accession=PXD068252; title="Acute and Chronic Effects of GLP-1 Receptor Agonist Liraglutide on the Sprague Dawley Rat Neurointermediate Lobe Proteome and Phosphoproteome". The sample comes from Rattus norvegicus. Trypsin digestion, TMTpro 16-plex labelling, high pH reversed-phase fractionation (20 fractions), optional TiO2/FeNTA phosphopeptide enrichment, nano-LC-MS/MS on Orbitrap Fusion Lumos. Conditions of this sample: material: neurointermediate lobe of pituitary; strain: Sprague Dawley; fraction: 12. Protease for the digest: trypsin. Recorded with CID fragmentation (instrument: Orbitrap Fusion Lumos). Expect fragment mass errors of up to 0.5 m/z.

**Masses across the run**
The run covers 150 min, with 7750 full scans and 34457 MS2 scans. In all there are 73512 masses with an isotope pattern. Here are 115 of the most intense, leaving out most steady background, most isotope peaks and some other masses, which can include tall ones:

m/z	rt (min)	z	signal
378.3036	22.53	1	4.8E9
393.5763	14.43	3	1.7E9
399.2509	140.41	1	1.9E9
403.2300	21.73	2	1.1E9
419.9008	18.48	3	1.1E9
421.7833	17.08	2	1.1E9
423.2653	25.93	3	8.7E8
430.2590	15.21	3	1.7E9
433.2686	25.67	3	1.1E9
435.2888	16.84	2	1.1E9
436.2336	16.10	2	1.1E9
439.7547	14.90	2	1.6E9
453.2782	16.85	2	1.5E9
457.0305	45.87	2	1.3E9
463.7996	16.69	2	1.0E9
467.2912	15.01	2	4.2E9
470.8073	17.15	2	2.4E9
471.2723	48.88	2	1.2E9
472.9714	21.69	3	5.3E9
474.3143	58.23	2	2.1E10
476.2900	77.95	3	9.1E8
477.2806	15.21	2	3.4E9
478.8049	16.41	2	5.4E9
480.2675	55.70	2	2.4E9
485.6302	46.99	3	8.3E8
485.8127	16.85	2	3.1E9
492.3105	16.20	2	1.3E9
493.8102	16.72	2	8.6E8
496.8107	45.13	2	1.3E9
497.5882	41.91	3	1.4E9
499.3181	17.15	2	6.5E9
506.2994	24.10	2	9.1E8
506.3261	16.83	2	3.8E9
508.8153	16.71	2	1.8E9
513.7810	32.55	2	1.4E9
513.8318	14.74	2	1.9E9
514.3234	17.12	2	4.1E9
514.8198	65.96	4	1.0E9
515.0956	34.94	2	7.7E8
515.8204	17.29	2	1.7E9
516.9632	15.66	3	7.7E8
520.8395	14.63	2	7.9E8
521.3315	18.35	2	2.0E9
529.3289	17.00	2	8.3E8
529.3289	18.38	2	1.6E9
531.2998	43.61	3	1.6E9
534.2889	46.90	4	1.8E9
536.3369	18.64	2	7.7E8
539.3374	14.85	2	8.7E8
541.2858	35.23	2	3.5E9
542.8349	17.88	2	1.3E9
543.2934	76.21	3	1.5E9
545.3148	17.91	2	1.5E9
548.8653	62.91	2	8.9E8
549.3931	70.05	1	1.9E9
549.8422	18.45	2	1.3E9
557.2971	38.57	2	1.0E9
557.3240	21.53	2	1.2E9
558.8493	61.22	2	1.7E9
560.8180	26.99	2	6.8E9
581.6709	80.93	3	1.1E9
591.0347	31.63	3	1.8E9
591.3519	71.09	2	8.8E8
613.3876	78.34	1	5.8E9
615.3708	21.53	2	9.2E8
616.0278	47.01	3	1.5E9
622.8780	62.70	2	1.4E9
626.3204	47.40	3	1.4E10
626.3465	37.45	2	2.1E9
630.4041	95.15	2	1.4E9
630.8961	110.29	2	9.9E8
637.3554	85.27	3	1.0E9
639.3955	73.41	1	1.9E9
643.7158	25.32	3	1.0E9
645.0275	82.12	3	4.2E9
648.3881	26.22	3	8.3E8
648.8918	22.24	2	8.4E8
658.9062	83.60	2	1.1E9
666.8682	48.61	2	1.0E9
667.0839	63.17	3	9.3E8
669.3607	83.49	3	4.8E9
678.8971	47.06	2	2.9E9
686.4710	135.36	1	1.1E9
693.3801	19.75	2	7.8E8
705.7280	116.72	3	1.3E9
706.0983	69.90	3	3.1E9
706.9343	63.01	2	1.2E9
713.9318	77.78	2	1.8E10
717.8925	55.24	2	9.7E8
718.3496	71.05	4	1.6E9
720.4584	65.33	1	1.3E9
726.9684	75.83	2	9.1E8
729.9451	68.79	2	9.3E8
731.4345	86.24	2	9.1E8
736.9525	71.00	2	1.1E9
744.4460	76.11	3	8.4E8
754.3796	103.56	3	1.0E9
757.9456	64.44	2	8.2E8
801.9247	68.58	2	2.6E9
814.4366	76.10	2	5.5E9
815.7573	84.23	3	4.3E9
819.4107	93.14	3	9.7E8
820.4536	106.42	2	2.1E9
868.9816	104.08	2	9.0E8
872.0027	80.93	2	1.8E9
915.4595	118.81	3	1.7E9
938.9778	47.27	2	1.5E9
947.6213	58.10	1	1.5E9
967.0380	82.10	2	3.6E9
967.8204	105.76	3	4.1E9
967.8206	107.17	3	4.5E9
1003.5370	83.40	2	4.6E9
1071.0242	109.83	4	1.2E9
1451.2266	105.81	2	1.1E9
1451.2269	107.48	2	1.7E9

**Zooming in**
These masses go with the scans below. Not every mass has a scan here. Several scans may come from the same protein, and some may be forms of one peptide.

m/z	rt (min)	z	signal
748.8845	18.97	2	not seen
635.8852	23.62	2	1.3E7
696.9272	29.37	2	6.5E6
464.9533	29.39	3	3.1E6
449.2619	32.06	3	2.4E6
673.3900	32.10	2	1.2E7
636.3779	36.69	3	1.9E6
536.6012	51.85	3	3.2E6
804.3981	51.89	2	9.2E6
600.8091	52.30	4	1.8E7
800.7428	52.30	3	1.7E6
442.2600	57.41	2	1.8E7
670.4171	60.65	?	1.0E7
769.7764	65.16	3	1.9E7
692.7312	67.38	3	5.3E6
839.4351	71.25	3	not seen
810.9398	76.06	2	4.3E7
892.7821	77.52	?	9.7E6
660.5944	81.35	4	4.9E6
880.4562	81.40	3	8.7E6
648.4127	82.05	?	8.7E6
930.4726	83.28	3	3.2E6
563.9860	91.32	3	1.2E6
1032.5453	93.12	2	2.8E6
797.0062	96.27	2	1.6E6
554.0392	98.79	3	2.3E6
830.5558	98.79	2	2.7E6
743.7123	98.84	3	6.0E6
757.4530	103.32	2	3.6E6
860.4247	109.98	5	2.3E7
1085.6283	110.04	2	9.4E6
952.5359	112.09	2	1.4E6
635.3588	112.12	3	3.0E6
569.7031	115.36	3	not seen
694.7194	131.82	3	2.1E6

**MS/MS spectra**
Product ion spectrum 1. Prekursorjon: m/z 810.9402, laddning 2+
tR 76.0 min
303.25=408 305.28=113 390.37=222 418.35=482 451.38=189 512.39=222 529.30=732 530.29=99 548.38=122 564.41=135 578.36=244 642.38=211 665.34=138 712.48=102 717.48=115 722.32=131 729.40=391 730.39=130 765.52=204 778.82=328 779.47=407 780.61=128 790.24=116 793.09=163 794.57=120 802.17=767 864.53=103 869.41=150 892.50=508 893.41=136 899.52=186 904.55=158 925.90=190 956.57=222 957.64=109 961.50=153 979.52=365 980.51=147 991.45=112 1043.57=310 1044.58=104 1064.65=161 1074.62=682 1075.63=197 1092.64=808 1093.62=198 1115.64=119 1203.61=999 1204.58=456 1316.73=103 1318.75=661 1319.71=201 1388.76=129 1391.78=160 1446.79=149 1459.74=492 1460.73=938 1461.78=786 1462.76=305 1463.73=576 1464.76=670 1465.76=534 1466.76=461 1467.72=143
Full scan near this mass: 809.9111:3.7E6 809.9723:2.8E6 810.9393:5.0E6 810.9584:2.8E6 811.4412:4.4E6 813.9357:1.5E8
Putative peptide: [TMTpro]-LC[Carbamidomethyl]SGGISLPEQR
Probability: 0.99
Protein: Endosome-lysosome associated apoptosis and autophagy regulator 1 (Elapor1, F1MAB2)
Fragment ions: y2 303.25, a1 390.37, b1 418.35, y4 529.30, y4 iso1 530.29, b2 578.36, y5 642.38, b3 665.34, b4 722.32, y6 729.40, y6 iso1 730.39, b5 779.47, b5 iso1 780.61, prec-H2O²⁺ 802.17, a6 864.53, b6 892.50, b6 iso1 893.41, y8 899.52, y9 956.57, y9 iso1 957.64, b7-H2O 961.50, b7 979.52, b7 iso1 980.51, y10 1043.57, y10 iso1 1044.58, a8 1064.65, b8-H2O 1074.62, b8-H2O iso1 1075.63, b8 1092.64, b8 iso1 1093.62, y11 1203.61, y11 iso1 1204.58, b10 1318.75, b10 iso1 1319.71, b11 1446.79

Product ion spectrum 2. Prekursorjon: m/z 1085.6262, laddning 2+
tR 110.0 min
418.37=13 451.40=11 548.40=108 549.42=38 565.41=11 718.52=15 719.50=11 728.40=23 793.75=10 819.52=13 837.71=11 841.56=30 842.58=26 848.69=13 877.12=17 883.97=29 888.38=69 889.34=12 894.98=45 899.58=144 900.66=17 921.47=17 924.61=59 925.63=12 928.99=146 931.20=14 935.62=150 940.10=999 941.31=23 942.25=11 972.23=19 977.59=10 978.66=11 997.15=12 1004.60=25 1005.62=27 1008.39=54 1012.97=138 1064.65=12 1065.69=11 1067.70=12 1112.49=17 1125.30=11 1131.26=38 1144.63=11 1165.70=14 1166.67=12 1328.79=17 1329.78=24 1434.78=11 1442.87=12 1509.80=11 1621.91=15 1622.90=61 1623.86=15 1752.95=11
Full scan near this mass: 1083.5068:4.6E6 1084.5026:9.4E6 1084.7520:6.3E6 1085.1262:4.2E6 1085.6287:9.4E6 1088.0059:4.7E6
Putative peptide: [TMTpro]-LFYIYTSGTTGLPK[TMTpro] with an M+1 precursor
Probability: 0.90
Protein: Long-chain fatty acid transport protein 1 (Slc27a1, P97849)
Fragment ions: y2 548.40, y2 iso1 549.42, b3 728.40, b4 841.56, b5 1004.60

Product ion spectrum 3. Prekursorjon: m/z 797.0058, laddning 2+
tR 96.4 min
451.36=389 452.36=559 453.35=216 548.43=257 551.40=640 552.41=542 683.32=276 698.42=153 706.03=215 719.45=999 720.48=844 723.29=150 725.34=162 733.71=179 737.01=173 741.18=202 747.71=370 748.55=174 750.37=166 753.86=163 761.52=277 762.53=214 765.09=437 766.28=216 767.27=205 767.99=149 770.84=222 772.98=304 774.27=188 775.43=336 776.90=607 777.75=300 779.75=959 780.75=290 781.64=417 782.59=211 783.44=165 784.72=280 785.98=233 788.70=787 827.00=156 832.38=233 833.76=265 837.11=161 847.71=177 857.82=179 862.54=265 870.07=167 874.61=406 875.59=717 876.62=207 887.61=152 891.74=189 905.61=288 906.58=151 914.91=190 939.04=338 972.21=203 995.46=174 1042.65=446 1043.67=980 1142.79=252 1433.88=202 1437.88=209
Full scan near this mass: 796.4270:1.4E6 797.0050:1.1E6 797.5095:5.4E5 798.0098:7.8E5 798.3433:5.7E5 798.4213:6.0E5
Putative peptide: [TMTpro]-FVPLLPGNK[TMTpro]
Probability: 0.95
Protein: DNA-dependent protein kinase catalytic subunit (Prkdc, D3ZTN0)
Fragment ions: y1 451.36, b1 452.36, b1 iso1 453.35, b2 551.40, y4 719.45, b4 761.52, b5 874.61, y7 1042.65, b8 1142.79

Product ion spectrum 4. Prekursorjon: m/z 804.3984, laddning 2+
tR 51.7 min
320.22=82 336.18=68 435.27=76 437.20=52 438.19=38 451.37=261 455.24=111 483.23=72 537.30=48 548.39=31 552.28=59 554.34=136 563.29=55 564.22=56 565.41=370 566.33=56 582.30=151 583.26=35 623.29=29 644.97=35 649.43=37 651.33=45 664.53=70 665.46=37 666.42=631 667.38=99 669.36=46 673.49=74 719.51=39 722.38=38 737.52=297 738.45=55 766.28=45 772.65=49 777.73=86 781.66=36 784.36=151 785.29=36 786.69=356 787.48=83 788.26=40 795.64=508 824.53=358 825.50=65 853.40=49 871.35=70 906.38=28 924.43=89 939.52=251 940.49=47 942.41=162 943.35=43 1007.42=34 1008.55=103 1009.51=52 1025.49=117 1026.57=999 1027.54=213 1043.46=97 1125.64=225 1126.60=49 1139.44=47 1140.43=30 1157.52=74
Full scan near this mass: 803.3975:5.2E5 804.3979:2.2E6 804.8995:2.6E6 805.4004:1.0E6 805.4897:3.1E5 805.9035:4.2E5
Putative peptide: FDGYVSDSATNK[TMTpro]
Probability: 0.99
Protein: Long-chain fatty acid transport protein 1 (Slc27a1, P97849)
Fragment ions: b3 320.22, y1 451.37, a4 455.24, b4 483.23, y2-NH3 548.39, a5 554.34, b5-H2O 564.22, y2 565.41, y2 iso1 566.33, b5 582.30, b5 iso1 583.26, y9²⁺ 644.97, y3-NH3 649.43, b6-H2O 651.33, y3 666.42, y3 iso1 667.38, b6 669.36, y10²⁺ 673.49, y4-H2O 719.51, y4 737.52, y4 iso1 738.45, b7-H2O 766.28, b7 784.36, b7 iso1 785.29, prec-H2O²⁺ 795.64, y5 824.53, y5 iso1 825.50, b8-H2O 853.40, b8 871.35, b9-H2O 924.43, y6 939.52, y6 iso1 940.49, b9 942.41, b9 iso1 943.35, y7-H2O 1008.55, b10-H2O 1025.49, y7 1026.57, y7 iso1 1027.54, b10 1043.46, y8 1125.64, y8 iso1 1126.60, b11-H2O 1139.44, b11 1157.52

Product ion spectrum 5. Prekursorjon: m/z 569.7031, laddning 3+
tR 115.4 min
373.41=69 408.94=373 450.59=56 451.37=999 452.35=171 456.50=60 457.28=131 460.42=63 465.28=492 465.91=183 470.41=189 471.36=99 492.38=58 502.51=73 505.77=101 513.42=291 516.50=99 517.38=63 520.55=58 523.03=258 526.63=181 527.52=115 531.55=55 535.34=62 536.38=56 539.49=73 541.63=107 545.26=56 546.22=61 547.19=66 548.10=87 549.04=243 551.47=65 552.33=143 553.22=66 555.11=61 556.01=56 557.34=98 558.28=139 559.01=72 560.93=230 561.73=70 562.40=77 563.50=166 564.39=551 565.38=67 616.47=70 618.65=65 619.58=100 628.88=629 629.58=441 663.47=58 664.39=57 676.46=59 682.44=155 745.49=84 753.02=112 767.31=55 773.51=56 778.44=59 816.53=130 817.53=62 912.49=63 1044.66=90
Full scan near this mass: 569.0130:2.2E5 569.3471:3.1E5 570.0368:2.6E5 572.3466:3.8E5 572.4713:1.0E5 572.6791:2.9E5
Putative peptide: [TMTpro]-IVVEAIDVLK[TMTpro]
Probability: 0.99
Protein: DNA-dependent protein kinase catalytic subunit (Prkdc, D3ZTN0)
Fragment ions: b5²⁺ 408.94, y1 451.37, y1 iso1 452.35, b6²⁺ 465.28, b7²⁺ 523.03, b8-H2O²⁺ 563.50, y2 564.39, y2 iso1 565.38, b3 616.47, b9²⁺ 628.88, y3 663.47, b4 745.49, y4 778.44, b5 816.53, b5 iso1 817.53, b7 1044.66

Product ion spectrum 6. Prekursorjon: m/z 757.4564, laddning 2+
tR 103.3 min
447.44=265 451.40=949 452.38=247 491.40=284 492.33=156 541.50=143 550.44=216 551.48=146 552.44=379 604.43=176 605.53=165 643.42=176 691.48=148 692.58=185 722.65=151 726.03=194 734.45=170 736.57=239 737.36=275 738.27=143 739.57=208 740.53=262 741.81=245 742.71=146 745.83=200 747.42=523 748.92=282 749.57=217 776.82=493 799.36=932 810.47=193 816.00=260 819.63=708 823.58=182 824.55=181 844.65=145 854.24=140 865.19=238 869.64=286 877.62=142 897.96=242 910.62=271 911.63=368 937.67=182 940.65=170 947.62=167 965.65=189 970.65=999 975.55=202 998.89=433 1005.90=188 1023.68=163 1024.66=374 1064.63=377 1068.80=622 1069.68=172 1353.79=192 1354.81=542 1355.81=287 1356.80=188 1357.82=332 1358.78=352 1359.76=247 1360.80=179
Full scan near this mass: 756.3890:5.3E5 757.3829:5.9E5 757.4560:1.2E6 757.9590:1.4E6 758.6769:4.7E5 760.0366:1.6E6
Putative peptide: [TMTpro]-WLSSWVK[TMTpro]
Probability: 0.90
Protein: Slit homolog 1 protein (Slit1, O88279)
Fragment ions: y1 451.40, y1 iso1 452.38, b1 491.40, y2 550.44, b2 604.43, b3 691.48, y3 736.57, y4 823.58, y5 910.62, y6 1023.68

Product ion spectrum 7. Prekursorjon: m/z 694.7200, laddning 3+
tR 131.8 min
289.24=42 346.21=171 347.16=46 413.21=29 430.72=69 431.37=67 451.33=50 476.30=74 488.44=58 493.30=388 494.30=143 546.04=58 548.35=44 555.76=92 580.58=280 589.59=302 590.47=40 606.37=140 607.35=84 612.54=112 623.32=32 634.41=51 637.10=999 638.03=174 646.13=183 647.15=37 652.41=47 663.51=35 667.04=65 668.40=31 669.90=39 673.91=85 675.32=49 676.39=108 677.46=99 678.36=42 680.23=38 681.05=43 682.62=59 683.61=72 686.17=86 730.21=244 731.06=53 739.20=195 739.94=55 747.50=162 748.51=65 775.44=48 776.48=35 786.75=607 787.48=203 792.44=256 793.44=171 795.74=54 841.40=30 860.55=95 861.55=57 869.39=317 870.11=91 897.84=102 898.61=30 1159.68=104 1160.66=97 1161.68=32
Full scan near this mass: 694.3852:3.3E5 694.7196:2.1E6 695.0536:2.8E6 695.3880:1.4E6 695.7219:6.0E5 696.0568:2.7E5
Putative peptide: [TMTpro]-TDLLLDDSLVSLFGNR
Probability: 0.99
Protein: Peroxiredoxin-5, mitochondrial (Prdx5, Q9R063)
Fragment ions: y2 289.24, y3 346.21, y4-NH3 476.30, y4 493.30, y4 iso1 494.30, b8-H2O²⁺ 580.58, b8²⁺ 589.59, y5 606.37, b3 634.41, b9-H2O²⁺ 637.10, b9²⁺ 646.13, y12²⁺ 668.40, y6-H2O 675.32, y6-NH3 676.39, b11-H2O²⁺ 730.21, b11²⁺ 739.20, b4 747.50, b4 iso1 748.51, y7-NH3 775.44, b12-H2O²⁺ 786.75, y7 792.44, b5 860.55, b5 iso1 861.55, b13²⁺ 869.39, b14²⁺ 897.84, b8-H2O 1159.68

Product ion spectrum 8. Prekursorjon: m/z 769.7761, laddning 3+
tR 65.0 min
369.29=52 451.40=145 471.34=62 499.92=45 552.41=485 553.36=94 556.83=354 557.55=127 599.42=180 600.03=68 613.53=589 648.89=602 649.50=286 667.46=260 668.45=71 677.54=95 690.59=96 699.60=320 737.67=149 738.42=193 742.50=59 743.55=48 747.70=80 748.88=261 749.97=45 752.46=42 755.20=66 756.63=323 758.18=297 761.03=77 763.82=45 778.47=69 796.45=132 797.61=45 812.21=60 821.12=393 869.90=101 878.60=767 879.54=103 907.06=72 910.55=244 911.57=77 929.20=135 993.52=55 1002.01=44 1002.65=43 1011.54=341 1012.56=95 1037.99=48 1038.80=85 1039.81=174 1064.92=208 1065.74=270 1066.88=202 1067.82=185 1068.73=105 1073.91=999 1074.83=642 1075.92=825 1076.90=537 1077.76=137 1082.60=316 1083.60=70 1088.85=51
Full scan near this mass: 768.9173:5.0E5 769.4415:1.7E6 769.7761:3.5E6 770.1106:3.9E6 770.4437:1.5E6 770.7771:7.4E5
Putative peptide: [TMTpro]-K[TMTpro]GFGNIATNEDTK[TMTpro]
Probability: 0.99
Protein: Fibrinogen beta chain (Fgb, P14480)
Fragment ions: b1²⁺ 369.29, y1 451.40, b3²⁺ 471.34, b4²⁺ 499.92, y2 552.41, y2 iso1 553.36, b5²⁺ 556.83, b6²⁺ 613.53, b7²⁺ 648.89, y3 667.46, y3 iso1 668.45, b8-H2O²⁺ 690.59, b8²⁺ 699.60, b1 737.67, b9-H2O²⁺ 747.70, b9²⁺ 756.63, prec-H2O³⁺ 763.82, y4-H2O 778.47, y4 796.45, y4 iso1 797.61, b10²⁺ 821.12, b11²⁺ 878.60, y5 910.55, y5 iso1 911.57, b12²⁺ 929.20, y6-H2O 993.52, y6 1011.54, y6 iso1 1012.56, y7 1082.60, y7 iso1 1083.60

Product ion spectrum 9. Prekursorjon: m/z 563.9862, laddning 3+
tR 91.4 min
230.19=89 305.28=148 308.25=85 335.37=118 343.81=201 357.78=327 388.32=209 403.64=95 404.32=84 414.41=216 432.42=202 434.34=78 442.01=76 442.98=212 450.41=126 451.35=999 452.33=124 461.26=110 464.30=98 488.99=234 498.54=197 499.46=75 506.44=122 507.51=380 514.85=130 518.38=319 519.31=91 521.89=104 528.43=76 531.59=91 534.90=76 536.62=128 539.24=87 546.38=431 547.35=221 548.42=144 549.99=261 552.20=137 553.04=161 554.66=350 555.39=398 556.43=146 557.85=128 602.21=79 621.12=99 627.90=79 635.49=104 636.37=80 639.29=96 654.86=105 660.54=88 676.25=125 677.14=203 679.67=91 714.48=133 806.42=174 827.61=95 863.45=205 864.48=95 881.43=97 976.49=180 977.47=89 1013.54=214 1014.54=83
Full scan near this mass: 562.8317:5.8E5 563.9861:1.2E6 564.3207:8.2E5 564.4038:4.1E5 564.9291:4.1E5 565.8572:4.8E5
Putative peptide: [TMTpro]-VNPVLGPQMFQR
Probability: 0.90
Protein: Importin N-terminal domain-containing protein (Ipo11, A0ABK0LEZ4)
Fragment ions: b4²⁺ 357.78, y6²⁺ 403.64, b1 404.32, y7²⁺ 432.42, b6²⁺ 442.98, y3 450.41, y8²⁺ 488.99, b2 518.38, b2 iso1 519.31, b8-H2O²⁺ 546.38, b8²⁺ 555.39, b9²⁺ 621.12, b4 714.48, y6 806.42, b5 827.61, y7 863.45, y7 iso1 864.48, y8 976.49, y8 iso1 977.47

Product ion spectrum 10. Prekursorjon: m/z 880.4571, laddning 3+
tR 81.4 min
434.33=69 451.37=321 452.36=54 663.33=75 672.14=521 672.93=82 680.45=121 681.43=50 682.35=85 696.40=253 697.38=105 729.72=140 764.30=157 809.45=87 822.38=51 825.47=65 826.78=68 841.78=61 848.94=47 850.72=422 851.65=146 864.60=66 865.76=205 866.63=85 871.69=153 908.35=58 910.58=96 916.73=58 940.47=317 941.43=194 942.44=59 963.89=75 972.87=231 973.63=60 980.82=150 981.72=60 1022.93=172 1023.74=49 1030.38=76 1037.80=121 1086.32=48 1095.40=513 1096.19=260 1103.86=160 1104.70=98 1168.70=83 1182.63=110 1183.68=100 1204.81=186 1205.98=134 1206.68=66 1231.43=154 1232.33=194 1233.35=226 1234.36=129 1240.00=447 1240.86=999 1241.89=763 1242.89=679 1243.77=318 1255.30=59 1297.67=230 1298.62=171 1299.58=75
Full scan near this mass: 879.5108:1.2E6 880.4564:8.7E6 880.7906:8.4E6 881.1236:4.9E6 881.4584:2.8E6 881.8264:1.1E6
Putative peptide: [TMTpro]-EFDEDLEDK[TMTpro]TENDK[TMTpro]
Probability: 0.99
Protein: Neuronal-specific septin-3 (Septin3, Q9WU34)
Fragment ions: y1 451.37, y1 iso1 452.36, y6²⁺ 672.14, y3 680.45, y3 iso1 681.43, b3 696.40, b3 iso1 697.38, y7²⁺ 729.72, y4 809.45, b4 825.47, y9²⁺ 850.72, b9²⁺ 865.76, y10²⁺ 908.35, y5 910.58, b5 940.47, b5 iso1 941.43, y11²⁺ 972.87, b11²⁺ 980.82, y12²⁺ 1030.38, b12²⁺ 1037.80, b13²⁺ 1095.40, y13²⁺ 1103.86, b7 1182.63, b7 iso1 1183.68, b8 1297.67, b8 iso1 1298.62

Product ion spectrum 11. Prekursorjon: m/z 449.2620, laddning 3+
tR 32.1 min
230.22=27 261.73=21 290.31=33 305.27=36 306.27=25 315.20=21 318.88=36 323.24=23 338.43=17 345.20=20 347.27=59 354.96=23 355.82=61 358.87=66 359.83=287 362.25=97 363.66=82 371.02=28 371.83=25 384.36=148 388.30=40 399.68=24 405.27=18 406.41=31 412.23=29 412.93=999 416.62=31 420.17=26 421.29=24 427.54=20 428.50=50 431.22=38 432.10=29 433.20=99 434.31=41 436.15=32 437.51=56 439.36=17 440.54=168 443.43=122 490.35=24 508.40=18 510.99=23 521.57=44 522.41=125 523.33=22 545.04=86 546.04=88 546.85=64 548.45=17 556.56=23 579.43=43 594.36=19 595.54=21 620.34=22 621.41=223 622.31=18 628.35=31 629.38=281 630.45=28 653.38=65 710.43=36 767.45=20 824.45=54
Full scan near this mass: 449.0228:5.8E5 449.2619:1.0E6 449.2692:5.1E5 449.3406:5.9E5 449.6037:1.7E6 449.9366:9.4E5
Putative peptide: [TMTpro]-GGAYGGGAK[TMTpro]
Probability: 0.90
Protein: Presequence protease, mitochondrial (Pitrm1, A0A0G2K6D5)
Fragment ions: b1 362.25, b6²⁺ 384.36, b7²⁺ 412.93, prec-H2O³⁺ 443.43, b3 490.35, y2 522.41, y2 iso1 523.33, y3 579.43, b4 653.38, b5 710.43, b6 767.45, b7 824.45

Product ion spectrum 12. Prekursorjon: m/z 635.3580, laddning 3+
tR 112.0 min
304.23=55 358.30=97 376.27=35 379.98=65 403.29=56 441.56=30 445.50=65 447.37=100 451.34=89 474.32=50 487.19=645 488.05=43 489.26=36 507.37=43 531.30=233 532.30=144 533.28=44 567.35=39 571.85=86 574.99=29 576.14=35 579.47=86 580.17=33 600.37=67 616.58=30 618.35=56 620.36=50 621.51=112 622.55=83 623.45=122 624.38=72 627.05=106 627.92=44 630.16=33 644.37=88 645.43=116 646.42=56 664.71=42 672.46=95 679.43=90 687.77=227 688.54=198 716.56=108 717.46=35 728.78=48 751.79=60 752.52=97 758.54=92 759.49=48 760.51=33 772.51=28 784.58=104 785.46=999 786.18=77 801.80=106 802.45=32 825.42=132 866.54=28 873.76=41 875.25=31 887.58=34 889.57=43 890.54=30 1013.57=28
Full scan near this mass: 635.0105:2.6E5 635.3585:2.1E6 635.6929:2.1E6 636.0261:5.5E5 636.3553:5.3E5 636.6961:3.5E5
Putative peptide: [TMTpro]-VLQLMENQIGAVER
Probability: 0.90
Protein: Slit homolog 1 protein (Slit1, O88279)
Fragment ions: y2 304.23, a1 376.27, y3 403.29, y4 474.32, y5 531.30, y6 644.37, b3 645.43, b3 iso1 646.42, b9²⁺ 687.77, b4 758.54, b4 iso1 759.49, y7 772.51, b5 889.57, b5 iso1 890.54

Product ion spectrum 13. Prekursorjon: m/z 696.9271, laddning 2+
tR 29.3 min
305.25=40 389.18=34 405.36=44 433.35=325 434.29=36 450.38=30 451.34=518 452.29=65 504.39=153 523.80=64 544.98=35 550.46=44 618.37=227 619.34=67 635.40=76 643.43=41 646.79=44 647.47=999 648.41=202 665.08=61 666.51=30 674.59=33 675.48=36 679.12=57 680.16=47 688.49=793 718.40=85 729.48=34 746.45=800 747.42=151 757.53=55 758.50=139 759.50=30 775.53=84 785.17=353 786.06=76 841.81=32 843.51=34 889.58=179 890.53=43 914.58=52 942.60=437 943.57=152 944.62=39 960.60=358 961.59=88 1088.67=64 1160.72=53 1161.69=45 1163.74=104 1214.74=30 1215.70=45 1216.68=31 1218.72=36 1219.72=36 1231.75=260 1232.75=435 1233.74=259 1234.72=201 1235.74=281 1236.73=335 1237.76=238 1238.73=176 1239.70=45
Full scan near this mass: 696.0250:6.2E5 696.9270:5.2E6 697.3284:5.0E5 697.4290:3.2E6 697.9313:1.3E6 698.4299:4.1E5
Putative peptide: [TMTpro]-QANQPVK[TMTpro]
Probability: 0.99
Protein: WD repeat-containing protein 41 (Wdr41, B2RYI7)
Fragment ions: a1 405.36, b1 433.35, y1 451.34, y1 iso1 452.29, b2 504.39, y2 550.46, b3 618.37, b3 iso1 619.34, y3 647.47, y3 iso1 648.41, a4 718.40, b4-NH3 729.48, b4 746.45, b4 iso1 747.42, y4-H2O 757.53, y4-NH3 758.50, y4-NH3 iso1 759.50, y4 775.53, b5 843.51, y5 889.58, y5 iso1 890.53, a6 914.58, b6 942.60, y6 960.60, y6 iso1 961.59

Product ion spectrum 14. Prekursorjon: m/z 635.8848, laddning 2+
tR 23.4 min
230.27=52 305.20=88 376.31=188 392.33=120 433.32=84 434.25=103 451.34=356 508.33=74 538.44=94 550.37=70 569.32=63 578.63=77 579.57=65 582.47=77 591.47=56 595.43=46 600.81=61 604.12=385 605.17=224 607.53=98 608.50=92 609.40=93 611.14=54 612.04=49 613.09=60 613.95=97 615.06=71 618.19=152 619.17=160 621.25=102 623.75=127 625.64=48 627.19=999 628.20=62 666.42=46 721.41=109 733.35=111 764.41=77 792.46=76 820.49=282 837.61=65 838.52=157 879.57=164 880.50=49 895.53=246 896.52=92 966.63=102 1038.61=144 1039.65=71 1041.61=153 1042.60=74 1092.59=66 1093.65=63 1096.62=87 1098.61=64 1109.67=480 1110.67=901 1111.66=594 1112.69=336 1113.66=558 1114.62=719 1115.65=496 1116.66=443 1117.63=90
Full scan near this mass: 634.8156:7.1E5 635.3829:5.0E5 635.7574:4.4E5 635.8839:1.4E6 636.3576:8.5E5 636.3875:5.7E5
Putative peptide: [TMTpro]-SSANGVK[TMTpro]
Probability: 0.95
Protein: Myelin expression factor 2 (Myef2, A0A0G2K402)
Fragment ions: b1 392.33, y1-H2O 433.32, y1-NH3 434.25, y1 or a2 451.34, y3 607.53, prec-H2O²⁺ 627.19, b5 or y4 721.41, b6 820.49, y6 879.57, y6 iso1 880.50

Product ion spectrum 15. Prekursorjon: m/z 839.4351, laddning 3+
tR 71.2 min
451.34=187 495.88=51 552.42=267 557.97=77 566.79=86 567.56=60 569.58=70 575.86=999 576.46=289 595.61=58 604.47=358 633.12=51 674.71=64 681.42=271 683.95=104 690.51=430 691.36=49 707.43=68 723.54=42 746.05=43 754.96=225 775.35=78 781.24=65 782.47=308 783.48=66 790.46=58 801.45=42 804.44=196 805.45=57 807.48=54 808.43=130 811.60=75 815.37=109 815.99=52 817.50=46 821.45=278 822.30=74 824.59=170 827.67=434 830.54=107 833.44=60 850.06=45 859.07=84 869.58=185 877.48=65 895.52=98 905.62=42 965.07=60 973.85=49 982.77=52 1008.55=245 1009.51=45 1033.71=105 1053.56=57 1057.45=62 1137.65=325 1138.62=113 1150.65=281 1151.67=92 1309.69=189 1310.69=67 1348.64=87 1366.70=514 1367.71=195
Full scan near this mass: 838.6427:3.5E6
Putative peptide: [TMTpro]-VDTSTSLEN[Deamidated]GGPPSSTETK[TMTpro]
Probability: 0.95
Protein: Clustered mitochondria protein homolog (Cluh, A0A0U1RRV5)
Fragment ions: y1 451.34, y2 552.42, y8²⁺ 575.86, y9²⁺ 604.47, y3 681.42, b11²⁺ 683.95, y11²⁺ 690.51, b4 707.43, b12-H2O²⁺ 723.54, y12²⁺ 754.96, y4 782.47, y4 iso1 783.48, b5-H2O 790.46, b5 808.43, y13²⁺ 811.60, b14-H2O²⁺ 815.37, b14²⁺ 824.59, b15-H2O²⁺ 859.07, y5 869.58, b6-H2O 877.48, b6 895.52, y15²⁺ 905.62, b7 1008.55, b7 iso1 1009.51, b18²⁺ 1033.71, y7 1053.56, b8 1137.65, b8 iso1 1138.62, y8 1150.65, y8 iso1 1151.67, b10 1309.69, b10 iso1 1310.69, b11-H2O 1348.64, b11 1366.70, b11 iso1 1367.71

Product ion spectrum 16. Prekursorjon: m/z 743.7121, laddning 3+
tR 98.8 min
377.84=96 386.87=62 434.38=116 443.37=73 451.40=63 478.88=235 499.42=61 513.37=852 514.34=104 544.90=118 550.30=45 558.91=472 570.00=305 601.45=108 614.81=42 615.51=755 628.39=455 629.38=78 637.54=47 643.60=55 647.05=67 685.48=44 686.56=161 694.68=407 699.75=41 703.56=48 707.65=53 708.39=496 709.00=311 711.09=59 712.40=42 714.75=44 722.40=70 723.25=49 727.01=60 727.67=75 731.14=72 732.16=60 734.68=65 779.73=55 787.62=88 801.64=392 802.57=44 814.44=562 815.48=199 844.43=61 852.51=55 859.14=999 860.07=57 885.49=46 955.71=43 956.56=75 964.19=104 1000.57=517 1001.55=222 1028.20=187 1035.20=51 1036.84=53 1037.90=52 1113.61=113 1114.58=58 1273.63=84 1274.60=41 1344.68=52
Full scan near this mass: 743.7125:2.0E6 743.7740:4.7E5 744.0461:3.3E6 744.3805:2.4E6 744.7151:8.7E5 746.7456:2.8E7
Putative peptide: [TMTpro]-GHEGSIAC[Carbamidomethyl]LWWDPIQR
Probability: 0.99
Protein: WD repeat and FYVE domain-containing protein 1 (Wdfy1, A0A0G2K3L8)
Fragment ions: b5-H2O²⁺ 377.84, b5²⁺ 386.87, b6-H2O²⁺ 434.38, b6²⁺ 443.37, b7²⁺ 478.88, b2 499.42, y4 513.37, y4 iso1 514.34, b8²⁺ 558.91, b9²⁺ 615.51, y5 or b3 628.39, y9²⁺ 637.54, b4 685.48, b10²⁺ 708.39, y13²⁺ or b11²⁺ 801.64, y6 814.44, y6 iso1 815.48, b12²⁺ 859.14, b6 885.49, b7 956.56, b14²⁺ 964.19, y7 1000.57, y7 iso1 1001.55, b15²⁺ 1028.20, y8 1113.61, y8 iso1 1114.58, y9 1273.63, y9 iso1 1274.60, y10 1344.68

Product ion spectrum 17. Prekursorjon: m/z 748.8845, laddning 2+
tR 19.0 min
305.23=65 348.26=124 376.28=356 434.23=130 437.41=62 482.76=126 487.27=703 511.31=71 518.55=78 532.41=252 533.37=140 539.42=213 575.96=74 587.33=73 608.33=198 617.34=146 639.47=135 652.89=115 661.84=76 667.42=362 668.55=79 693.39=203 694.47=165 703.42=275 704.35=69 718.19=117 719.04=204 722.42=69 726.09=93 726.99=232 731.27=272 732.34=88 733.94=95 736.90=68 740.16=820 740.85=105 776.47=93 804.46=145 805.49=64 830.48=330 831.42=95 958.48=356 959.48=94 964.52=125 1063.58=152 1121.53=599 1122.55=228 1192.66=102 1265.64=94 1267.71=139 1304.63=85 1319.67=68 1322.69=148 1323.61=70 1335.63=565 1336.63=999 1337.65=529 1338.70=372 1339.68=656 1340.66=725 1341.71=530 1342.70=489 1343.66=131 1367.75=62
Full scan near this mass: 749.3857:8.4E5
Putative peptide: [TMTpro]-AYQHC[Carbamidomethyl]VSTAR
Probability: 0.99
Protein: MICOS complex subunit Mic25 (Chchd6, D4A7N1)
Fragment ions: a1 348.26, b1 376.28, y4 434.23, b5²⁺ 482.76, a2 511.31, b6²⁺ 532.41, y5 533.37, b2 539.42, b7²⁺ 575.96, a3 639.47, b9²⁺ 661.84, b3 667.42, b3 iso1 668.55, y6 693.39, prec-H2O²⁺ 740.16, a4 776.47, b4 804.46, b4 iso1 805.49, y7 830.48, y7 iso1 831.42, y8 958.48, y8 iso1 959.48, b5 964.52, b6 1063.58, y9 1121.53, y9 iso1 1122.55, b9-H2O 1304.63, b9 1322.69, b9 iso1 1323.61

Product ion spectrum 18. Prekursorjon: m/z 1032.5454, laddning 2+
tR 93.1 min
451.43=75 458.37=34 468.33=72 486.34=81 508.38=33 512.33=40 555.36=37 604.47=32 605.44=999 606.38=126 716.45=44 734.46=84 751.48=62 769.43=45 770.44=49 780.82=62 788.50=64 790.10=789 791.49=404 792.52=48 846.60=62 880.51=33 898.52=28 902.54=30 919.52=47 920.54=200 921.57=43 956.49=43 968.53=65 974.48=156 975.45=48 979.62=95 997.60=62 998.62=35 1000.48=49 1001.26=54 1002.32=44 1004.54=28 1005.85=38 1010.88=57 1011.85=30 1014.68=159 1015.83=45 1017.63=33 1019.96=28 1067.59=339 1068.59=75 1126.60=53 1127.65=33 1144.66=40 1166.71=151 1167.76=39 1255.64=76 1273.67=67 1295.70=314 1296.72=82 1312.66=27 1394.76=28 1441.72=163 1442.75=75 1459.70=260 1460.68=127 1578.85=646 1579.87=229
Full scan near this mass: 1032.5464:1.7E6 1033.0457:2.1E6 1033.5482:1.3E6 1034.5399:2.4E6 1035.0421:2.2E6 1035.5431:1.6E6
Putative peptide: VGDTIPSVEVFEGEPGK[TMTpro]
Probability: 0.99
Protein: Peroxiredoxin-5, mitochondrial (Prdx5, Q9R063)
Fragment ions: y1 451.43, a5 458.37, b5-H2O 468.33, b5 486.34, y2 508.38, a6 555.36, y3 605.44, y3 iso1 606.38, y4-H2O 716.45, y4 734.46, b8-H2O 751.48, b8 769.43, y12²⁺ 790.10, y5 791.49, y5 iso1 792.52, y13²⁺ 846.60, b9-H2O 880.51, b9 898.52, y6-H2O 902.54, y6 920.54, y6 iso1 921.57, b10-H2O 979.62, b10 997.60, b10 iso1 998.62, y7 1067.59, y7 iso1 1068.59, b11-H2O 1126.60, b11-H2O iso1 1127.65, b11 1144.66, y8 1166.71, y8 iso1 1167.76, b12-H2O 1255.64, b12 1273.67, y9 1295.70, y9 iso1 1296.72, b13-H2O 1312.66, y10 1394.76, b14-H2O 1441.72, b14-H2O iso1 1442.75, b14 1459.70, b14 iso1 1460.68, y12 1578.85, y12 iso1 1579.87

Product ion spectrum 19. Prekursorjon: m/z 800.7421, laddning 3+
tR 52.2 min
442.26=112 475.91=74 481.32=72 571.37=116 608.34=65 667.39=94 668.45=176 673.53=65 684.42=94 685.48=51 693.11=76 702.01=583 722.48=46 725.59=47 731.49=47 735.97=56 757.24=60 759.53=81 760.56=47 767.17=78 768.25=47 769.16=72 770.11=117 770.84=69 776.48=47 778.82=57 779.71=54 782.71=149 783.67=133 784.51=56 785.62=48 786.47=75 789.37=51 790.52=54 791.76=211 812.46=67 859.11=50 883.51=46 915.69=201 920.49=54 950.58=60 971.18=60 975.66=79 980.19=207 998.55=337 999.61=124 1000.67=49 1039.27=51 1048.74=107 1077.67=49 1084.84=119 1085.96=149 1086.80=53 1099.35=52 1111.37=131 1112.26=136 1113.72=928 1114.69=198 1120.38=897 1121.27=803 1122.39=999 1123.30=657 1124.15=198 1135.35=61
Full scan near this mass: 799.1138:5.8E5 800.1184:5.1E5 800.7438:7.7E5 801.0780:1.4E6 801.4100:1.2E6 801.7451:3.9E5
Putative peptide: [TMTpro]-HELQAN[Deamidated]C[Carbamidomethyl]YEEVK[TMTpro]DR
Probability: 0.98
Protein: Cofilin-1 (Cfl1, P45592)
Fragment ions: b1 442.26, b2 571.37, b3 684.42, b3 iso1 685.48, y8²⁺ 702.01, y3 722.48, y9²⁺ 759.53, b10²⁺ 790.52, b4 812.46, y11²⁺ 859.11, b5 883.51, y12²⁺ 915.69, y5 950.58, y13²⁺ 980.19, b6 998.55, b6 iso1 999.61, b13²⁺ 1113.72

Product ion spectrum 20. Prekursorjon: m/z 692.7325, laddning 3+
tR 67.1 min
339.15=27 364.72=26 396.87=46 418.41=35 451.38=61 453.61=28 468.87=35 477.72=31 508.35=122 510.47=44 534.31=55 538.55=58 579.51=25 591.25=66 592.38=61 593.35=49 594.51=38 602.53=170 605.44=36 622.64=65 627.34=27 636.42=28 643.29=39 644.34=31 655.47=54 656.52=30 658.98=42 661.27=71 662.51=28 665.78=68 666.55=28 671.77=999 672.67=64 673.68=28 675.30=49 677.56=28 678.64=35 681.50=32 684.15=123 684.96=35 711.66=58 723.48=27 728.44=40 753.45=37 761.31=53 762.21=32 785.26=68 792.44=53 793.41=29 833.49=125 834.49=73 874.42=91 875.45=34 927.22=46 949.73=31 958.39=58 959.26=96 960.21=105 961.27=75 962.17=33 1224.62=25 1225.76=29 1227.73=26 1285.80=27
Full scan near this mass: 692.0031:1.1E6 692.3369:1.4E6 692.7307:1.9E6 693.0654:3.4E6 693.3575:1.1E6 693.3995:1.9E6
Putative peptide: [TMTpro]-ASEIQPLQLHM[Oxidation]GK[TMTpro]
Probability: 0.90
Protein: Major facilitator superfamily domain-containing protein 6 (Mfsd6, A0A8I6ALE1)
Fragment ions: y1 451.38, y2 508.35, y3 655.47, y3 iso1 656.52, y4 792.44, y4 iso1 793.41, b5 833.49, b5 iso1 834.49

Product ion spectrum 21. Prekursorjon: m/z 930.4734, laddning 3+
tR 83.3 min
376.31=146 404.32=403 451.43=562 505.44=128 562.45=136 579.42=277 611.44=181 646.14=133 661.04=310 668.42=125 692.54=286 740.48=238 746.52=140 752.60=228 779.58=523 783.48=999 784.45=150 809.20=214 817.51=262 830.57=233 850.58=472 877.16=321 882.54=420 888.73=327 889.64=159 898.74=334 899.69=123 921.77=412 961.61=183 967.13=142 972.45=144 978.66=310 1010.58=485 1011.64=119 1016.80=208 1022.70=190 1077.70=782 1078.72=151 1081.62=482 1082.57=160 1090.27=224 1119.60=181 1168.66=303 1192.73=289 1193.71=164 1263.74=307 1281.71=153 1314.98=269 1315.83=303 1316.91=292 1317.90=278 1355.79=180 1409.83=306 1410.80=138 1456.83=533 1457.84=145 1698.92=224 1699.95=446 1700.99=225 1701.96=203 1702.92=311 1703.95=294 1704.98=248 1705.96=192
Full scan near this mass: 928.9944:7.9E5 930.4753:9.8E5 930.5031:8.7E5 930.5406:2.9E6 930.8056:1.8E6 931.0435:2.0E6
Putative peptide: [TMTpro]-VLNDRDEEVELC[Carbamidomethyl]SSVEC[Carbamidomethyl]K[TMTpro]
Probability: 0.90
Protein: Clustered mitochondria protein homolog (Cluh, A0A0U1RRV5)
Fragment ions: a1 376.31, b1 404.32, y1 451.43, y2 611.44, y3 740.48, b4 746.52, b10²⁺ 752.60, b11²⁺ 809.20, b12²⁺ 888.73, b14-H2O²⁺ 967.13, y14²⁺ 1022.70, b16²⁺ 1090.27

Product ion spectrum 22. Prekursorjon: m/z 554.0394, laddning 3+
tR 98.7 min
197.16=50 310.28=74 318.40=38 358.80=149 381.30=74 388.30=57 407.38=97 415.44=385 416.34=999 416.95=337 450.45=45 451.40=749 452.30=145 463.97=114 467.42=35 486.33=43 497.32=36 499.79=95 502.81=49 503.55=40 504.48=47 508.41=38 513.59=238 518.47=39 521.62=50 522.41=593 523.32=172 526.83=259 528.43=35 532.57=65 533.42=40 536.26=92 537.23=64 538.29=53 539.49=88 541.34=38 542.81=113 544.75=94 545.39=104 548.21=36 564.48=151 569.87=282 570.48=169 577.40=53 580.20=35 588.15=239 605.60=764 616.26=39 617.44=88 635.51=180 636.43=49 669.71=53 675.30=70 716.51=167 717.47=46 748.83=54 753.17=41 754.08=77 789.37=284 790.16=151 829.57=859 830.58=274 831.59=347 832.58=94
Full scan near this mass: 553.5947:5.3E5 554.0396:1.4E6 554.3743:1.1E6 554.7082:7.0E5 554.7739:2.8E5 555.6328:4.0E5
Putative peptide: [TMTpro]-VVNVIPVIAK[TMTpro]
Probability: 0.95
Protein: Neuronal-specific septin-3 (Septin3, Q9WU34)
Fragment ions: b5²⁺ 415.44, y5²⁺ 416.34, y1 451.40, y1 iso1 452.30, b6²⁺ 463.97, b7²⁺ 513.59, y2 522.41, y2 iso1 523.32, b8²⁺ 569.87, b9²⁺ 605.60, b3 617.44, y3 635.51, y3 iso1 636.43, b4 716.51, b4 iso1 717.47, b5 829.57, b5 iso1 830.58, y5 831.59, y5 iso1 832.58

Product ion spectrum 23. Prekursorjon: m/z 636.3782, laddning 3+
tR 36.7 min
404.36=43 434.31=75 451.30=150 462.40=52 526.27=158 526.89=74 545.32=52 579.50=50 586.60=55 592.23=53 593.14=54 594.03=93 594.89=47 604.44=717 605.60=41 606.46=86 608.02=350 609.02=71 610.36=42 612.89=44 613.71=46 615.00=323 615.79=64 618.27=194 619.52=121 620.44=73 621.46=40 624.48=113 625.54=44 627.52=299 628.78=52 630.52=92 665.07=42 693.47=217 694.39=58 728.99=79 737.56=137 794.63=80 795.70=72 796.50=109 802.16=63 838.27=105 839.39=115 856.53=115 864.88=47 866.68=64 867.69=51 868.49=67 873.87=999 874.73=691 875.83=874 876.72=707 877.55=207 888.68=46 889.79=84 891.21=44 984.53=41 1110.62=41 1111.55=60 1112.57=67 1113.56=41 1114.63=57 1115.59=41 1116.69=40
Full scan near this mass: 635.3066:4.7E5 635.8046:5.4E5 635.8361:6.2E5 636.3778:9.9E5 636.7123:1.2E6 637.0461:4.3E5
Putative peptide: [TMTpro]-EK[TMTpro]GGAYGGGAK[TMTpro]
Probability: 0.98
Protein: Presequence protease, mitochondrial (Pitrm1, A0A0G2K6D5)
Fragment ions: y1 451.30, b5²⁺ 526.27, y3 579.50, b6²⁺ 608.02, b7-H2O²⁺ 627.52, prec-H2O³⁺ 630.52, b8²⁺ 665.07, y5 or b9²⁺ 693.47, y10²⁺ 737.56, y6 856.53, b2 866.68, y8 984.53

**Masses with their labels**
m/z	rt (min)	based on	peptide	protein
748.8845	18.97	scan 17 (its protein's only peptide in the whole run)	[TMTpro]-AYQHC[Carbamidomethyl]VSTAR	Chchd6 (rests on one peptide)
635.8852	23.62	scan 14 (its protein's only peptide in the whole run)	[TMTpro]-SSANGVK[TMTpro]	Myef2 (rests on one peptide)
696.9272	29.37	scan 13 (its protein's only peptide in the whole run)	[TMTpro]-QANQPVK[TMTpro]	Wdr41 (rests on one peptide)
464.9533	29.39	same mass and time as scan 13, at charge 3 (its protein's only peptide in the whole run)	[TMTpro]-QANQPVK[TMTpro]	Wdr41 (rests on one peptide)
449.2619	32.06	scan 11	[TMTpro]-GGAYGGGAK[TMTpro]	Pitrm1
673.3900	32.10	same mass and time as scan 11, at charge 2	[TMTpro]-GGAYGGGAK[TMTpro]	Pitrm1
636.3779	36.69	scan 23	[TMTpro]-EK[TMTpro]GGAYGGGAK[TMTpro]	Pitrm1
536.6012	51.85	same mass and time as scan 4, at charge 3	FDGYVSDSATNK[TMTpro]	Slc27a1
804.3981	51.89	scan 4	FDGYVSDSATNK[TMTpro]	Slc27a1
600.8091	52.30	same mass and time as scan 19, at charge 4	[TMTpro]-HELQAN[Deamidated]C[Carbamidomethyl]YEEVK[TMTpro]DR	Cfl1
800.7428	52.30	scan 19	[TMTpro]-HELQAN[Deamidated]C[Carbamidomethyl]YEEVK[TMTpro]DR	Cfl1
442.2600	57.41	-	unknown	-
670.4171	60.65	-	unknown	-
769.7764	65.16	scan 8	[TMTpro]-K[TMTpro]GFGNIATNEDTK[TMTpro]	Fgb
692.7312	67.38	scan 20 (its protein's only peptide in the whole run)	[TMTpro]-ASEIQPLQLHM[Oxidation]GK[TMTpro]	Mfsd6 (rests on one peptide)
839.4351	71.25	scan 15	[TMTpro]-VDTSTSLEN[Deamidated]GGPPSSTETK[TMTpro]	Cluh
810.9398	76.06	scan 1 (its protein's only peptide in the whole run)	[TMTpro]-LC[Carbamidomethyl]SGGISLPEQR	Elapor1 (rests on one peptide)
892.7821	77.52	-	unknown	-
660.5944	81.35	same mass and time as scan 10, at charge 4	[TMTpro]-EFDEDLEDK[TMTpro]TENDK[TMTpro]	Septin3
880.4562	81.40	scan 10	[TMTpro]-EFDEDLEDK[TMTpro]TENDK[TMTpro]	Septin3
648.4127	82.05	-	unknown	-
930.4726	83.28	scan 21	[TMTpro]-VLNDRDEEVELC[Carbamidomethyl]SSVEC[Carbamidomethyl]K[TMTpro]	Cluh
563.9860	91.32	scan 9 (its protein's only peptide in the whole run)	[TMTpro]-VNPVLGPQMFQR	Ipo11 (rests on one peptide)
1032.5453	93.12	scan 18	VGDTIPSVEVFEGEPGK[TMTpro]	Prdx5
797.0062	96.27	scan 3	[TMTpro]-FVPLLPGNK[TMTpro]	Prkdc
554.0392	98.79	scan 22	[TMTpro]-VVNVIPVIAK[TMTpro]	Septin3
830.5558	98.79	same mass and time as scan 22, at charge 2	[TMTpro]-VVNVIPVIAK[TMTpro]	Septin3
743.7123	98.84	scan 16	[TMTpro]-GHEGSIAC[Carbamidomethyl]LWWDPIQR	Wdfy1
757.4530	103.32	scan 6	[TMTpro]-WLSSWVK[TMTpro]	Slit1
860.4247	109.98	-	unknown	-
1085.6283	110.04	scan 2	[TMTpro]-LFYIYTSGTTGLPK[TMTpro] with an M+1 precursor	Slc27a1
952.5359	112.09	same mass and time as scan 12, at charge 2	[TMTpro]-VLQLMENQIGAVER	Slit1
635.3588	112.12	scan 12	[TMTpro]-VLQLMENQIGAVER	Slit1
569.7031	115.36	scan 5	[TMTpro]-IVVEAIDVLK[TMTpro]	Prkdc
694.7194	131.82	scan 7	[TMTpro]-TDLLLDDSLVSLFGNR	Prdx5

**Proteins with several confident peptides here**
- Scans 2 and 4: 2 peptides of Long-chain fatty acid transport protein 1 (Slc27a1, P97849). These scans cover residues 244-257 and 463-474 of its 646 residues.
- Scans 3 and 5: 2 peptides of DNA-dependent protein kinase catalytic subunit (Prkdc, D3ZTN0). These scans cover residues 1191-1199 and 1839-1848 of its 4126 residues.
- Scans 6 and 12: 2 peptides of Slit homolog 1 protein (Slit1, O88279). These scans cover residues 89-102 and 876-882 of its 1531 residues.
- Scans 7 and 18: 2 peptides of Peroxiredoxin-5, mitochondrial (Prdx5, Q9R063). These scans cover residues 57-73 and 160-175 of its 213 residues.
- Scans 10 and 22: 2 peptides of Neuronal-specific septin-3 (Septin3, Q9WU34). These scans cover residues 199-208 and 240-253 of its 358 residues.
- Scans 11 and 23: 2 peptides of Presequence protease, mitochondrial (Pitrm1, A0A0G2K6D5). These scans cover residues 899-909 of its 1035 residues.
- Scans 15 and 21: 2 peptides of Clustered mitochondria protein homolog (Cluh, A0A0U1RRV5). These scans cover residues 573-590 and 674-692 of its 1349 residues.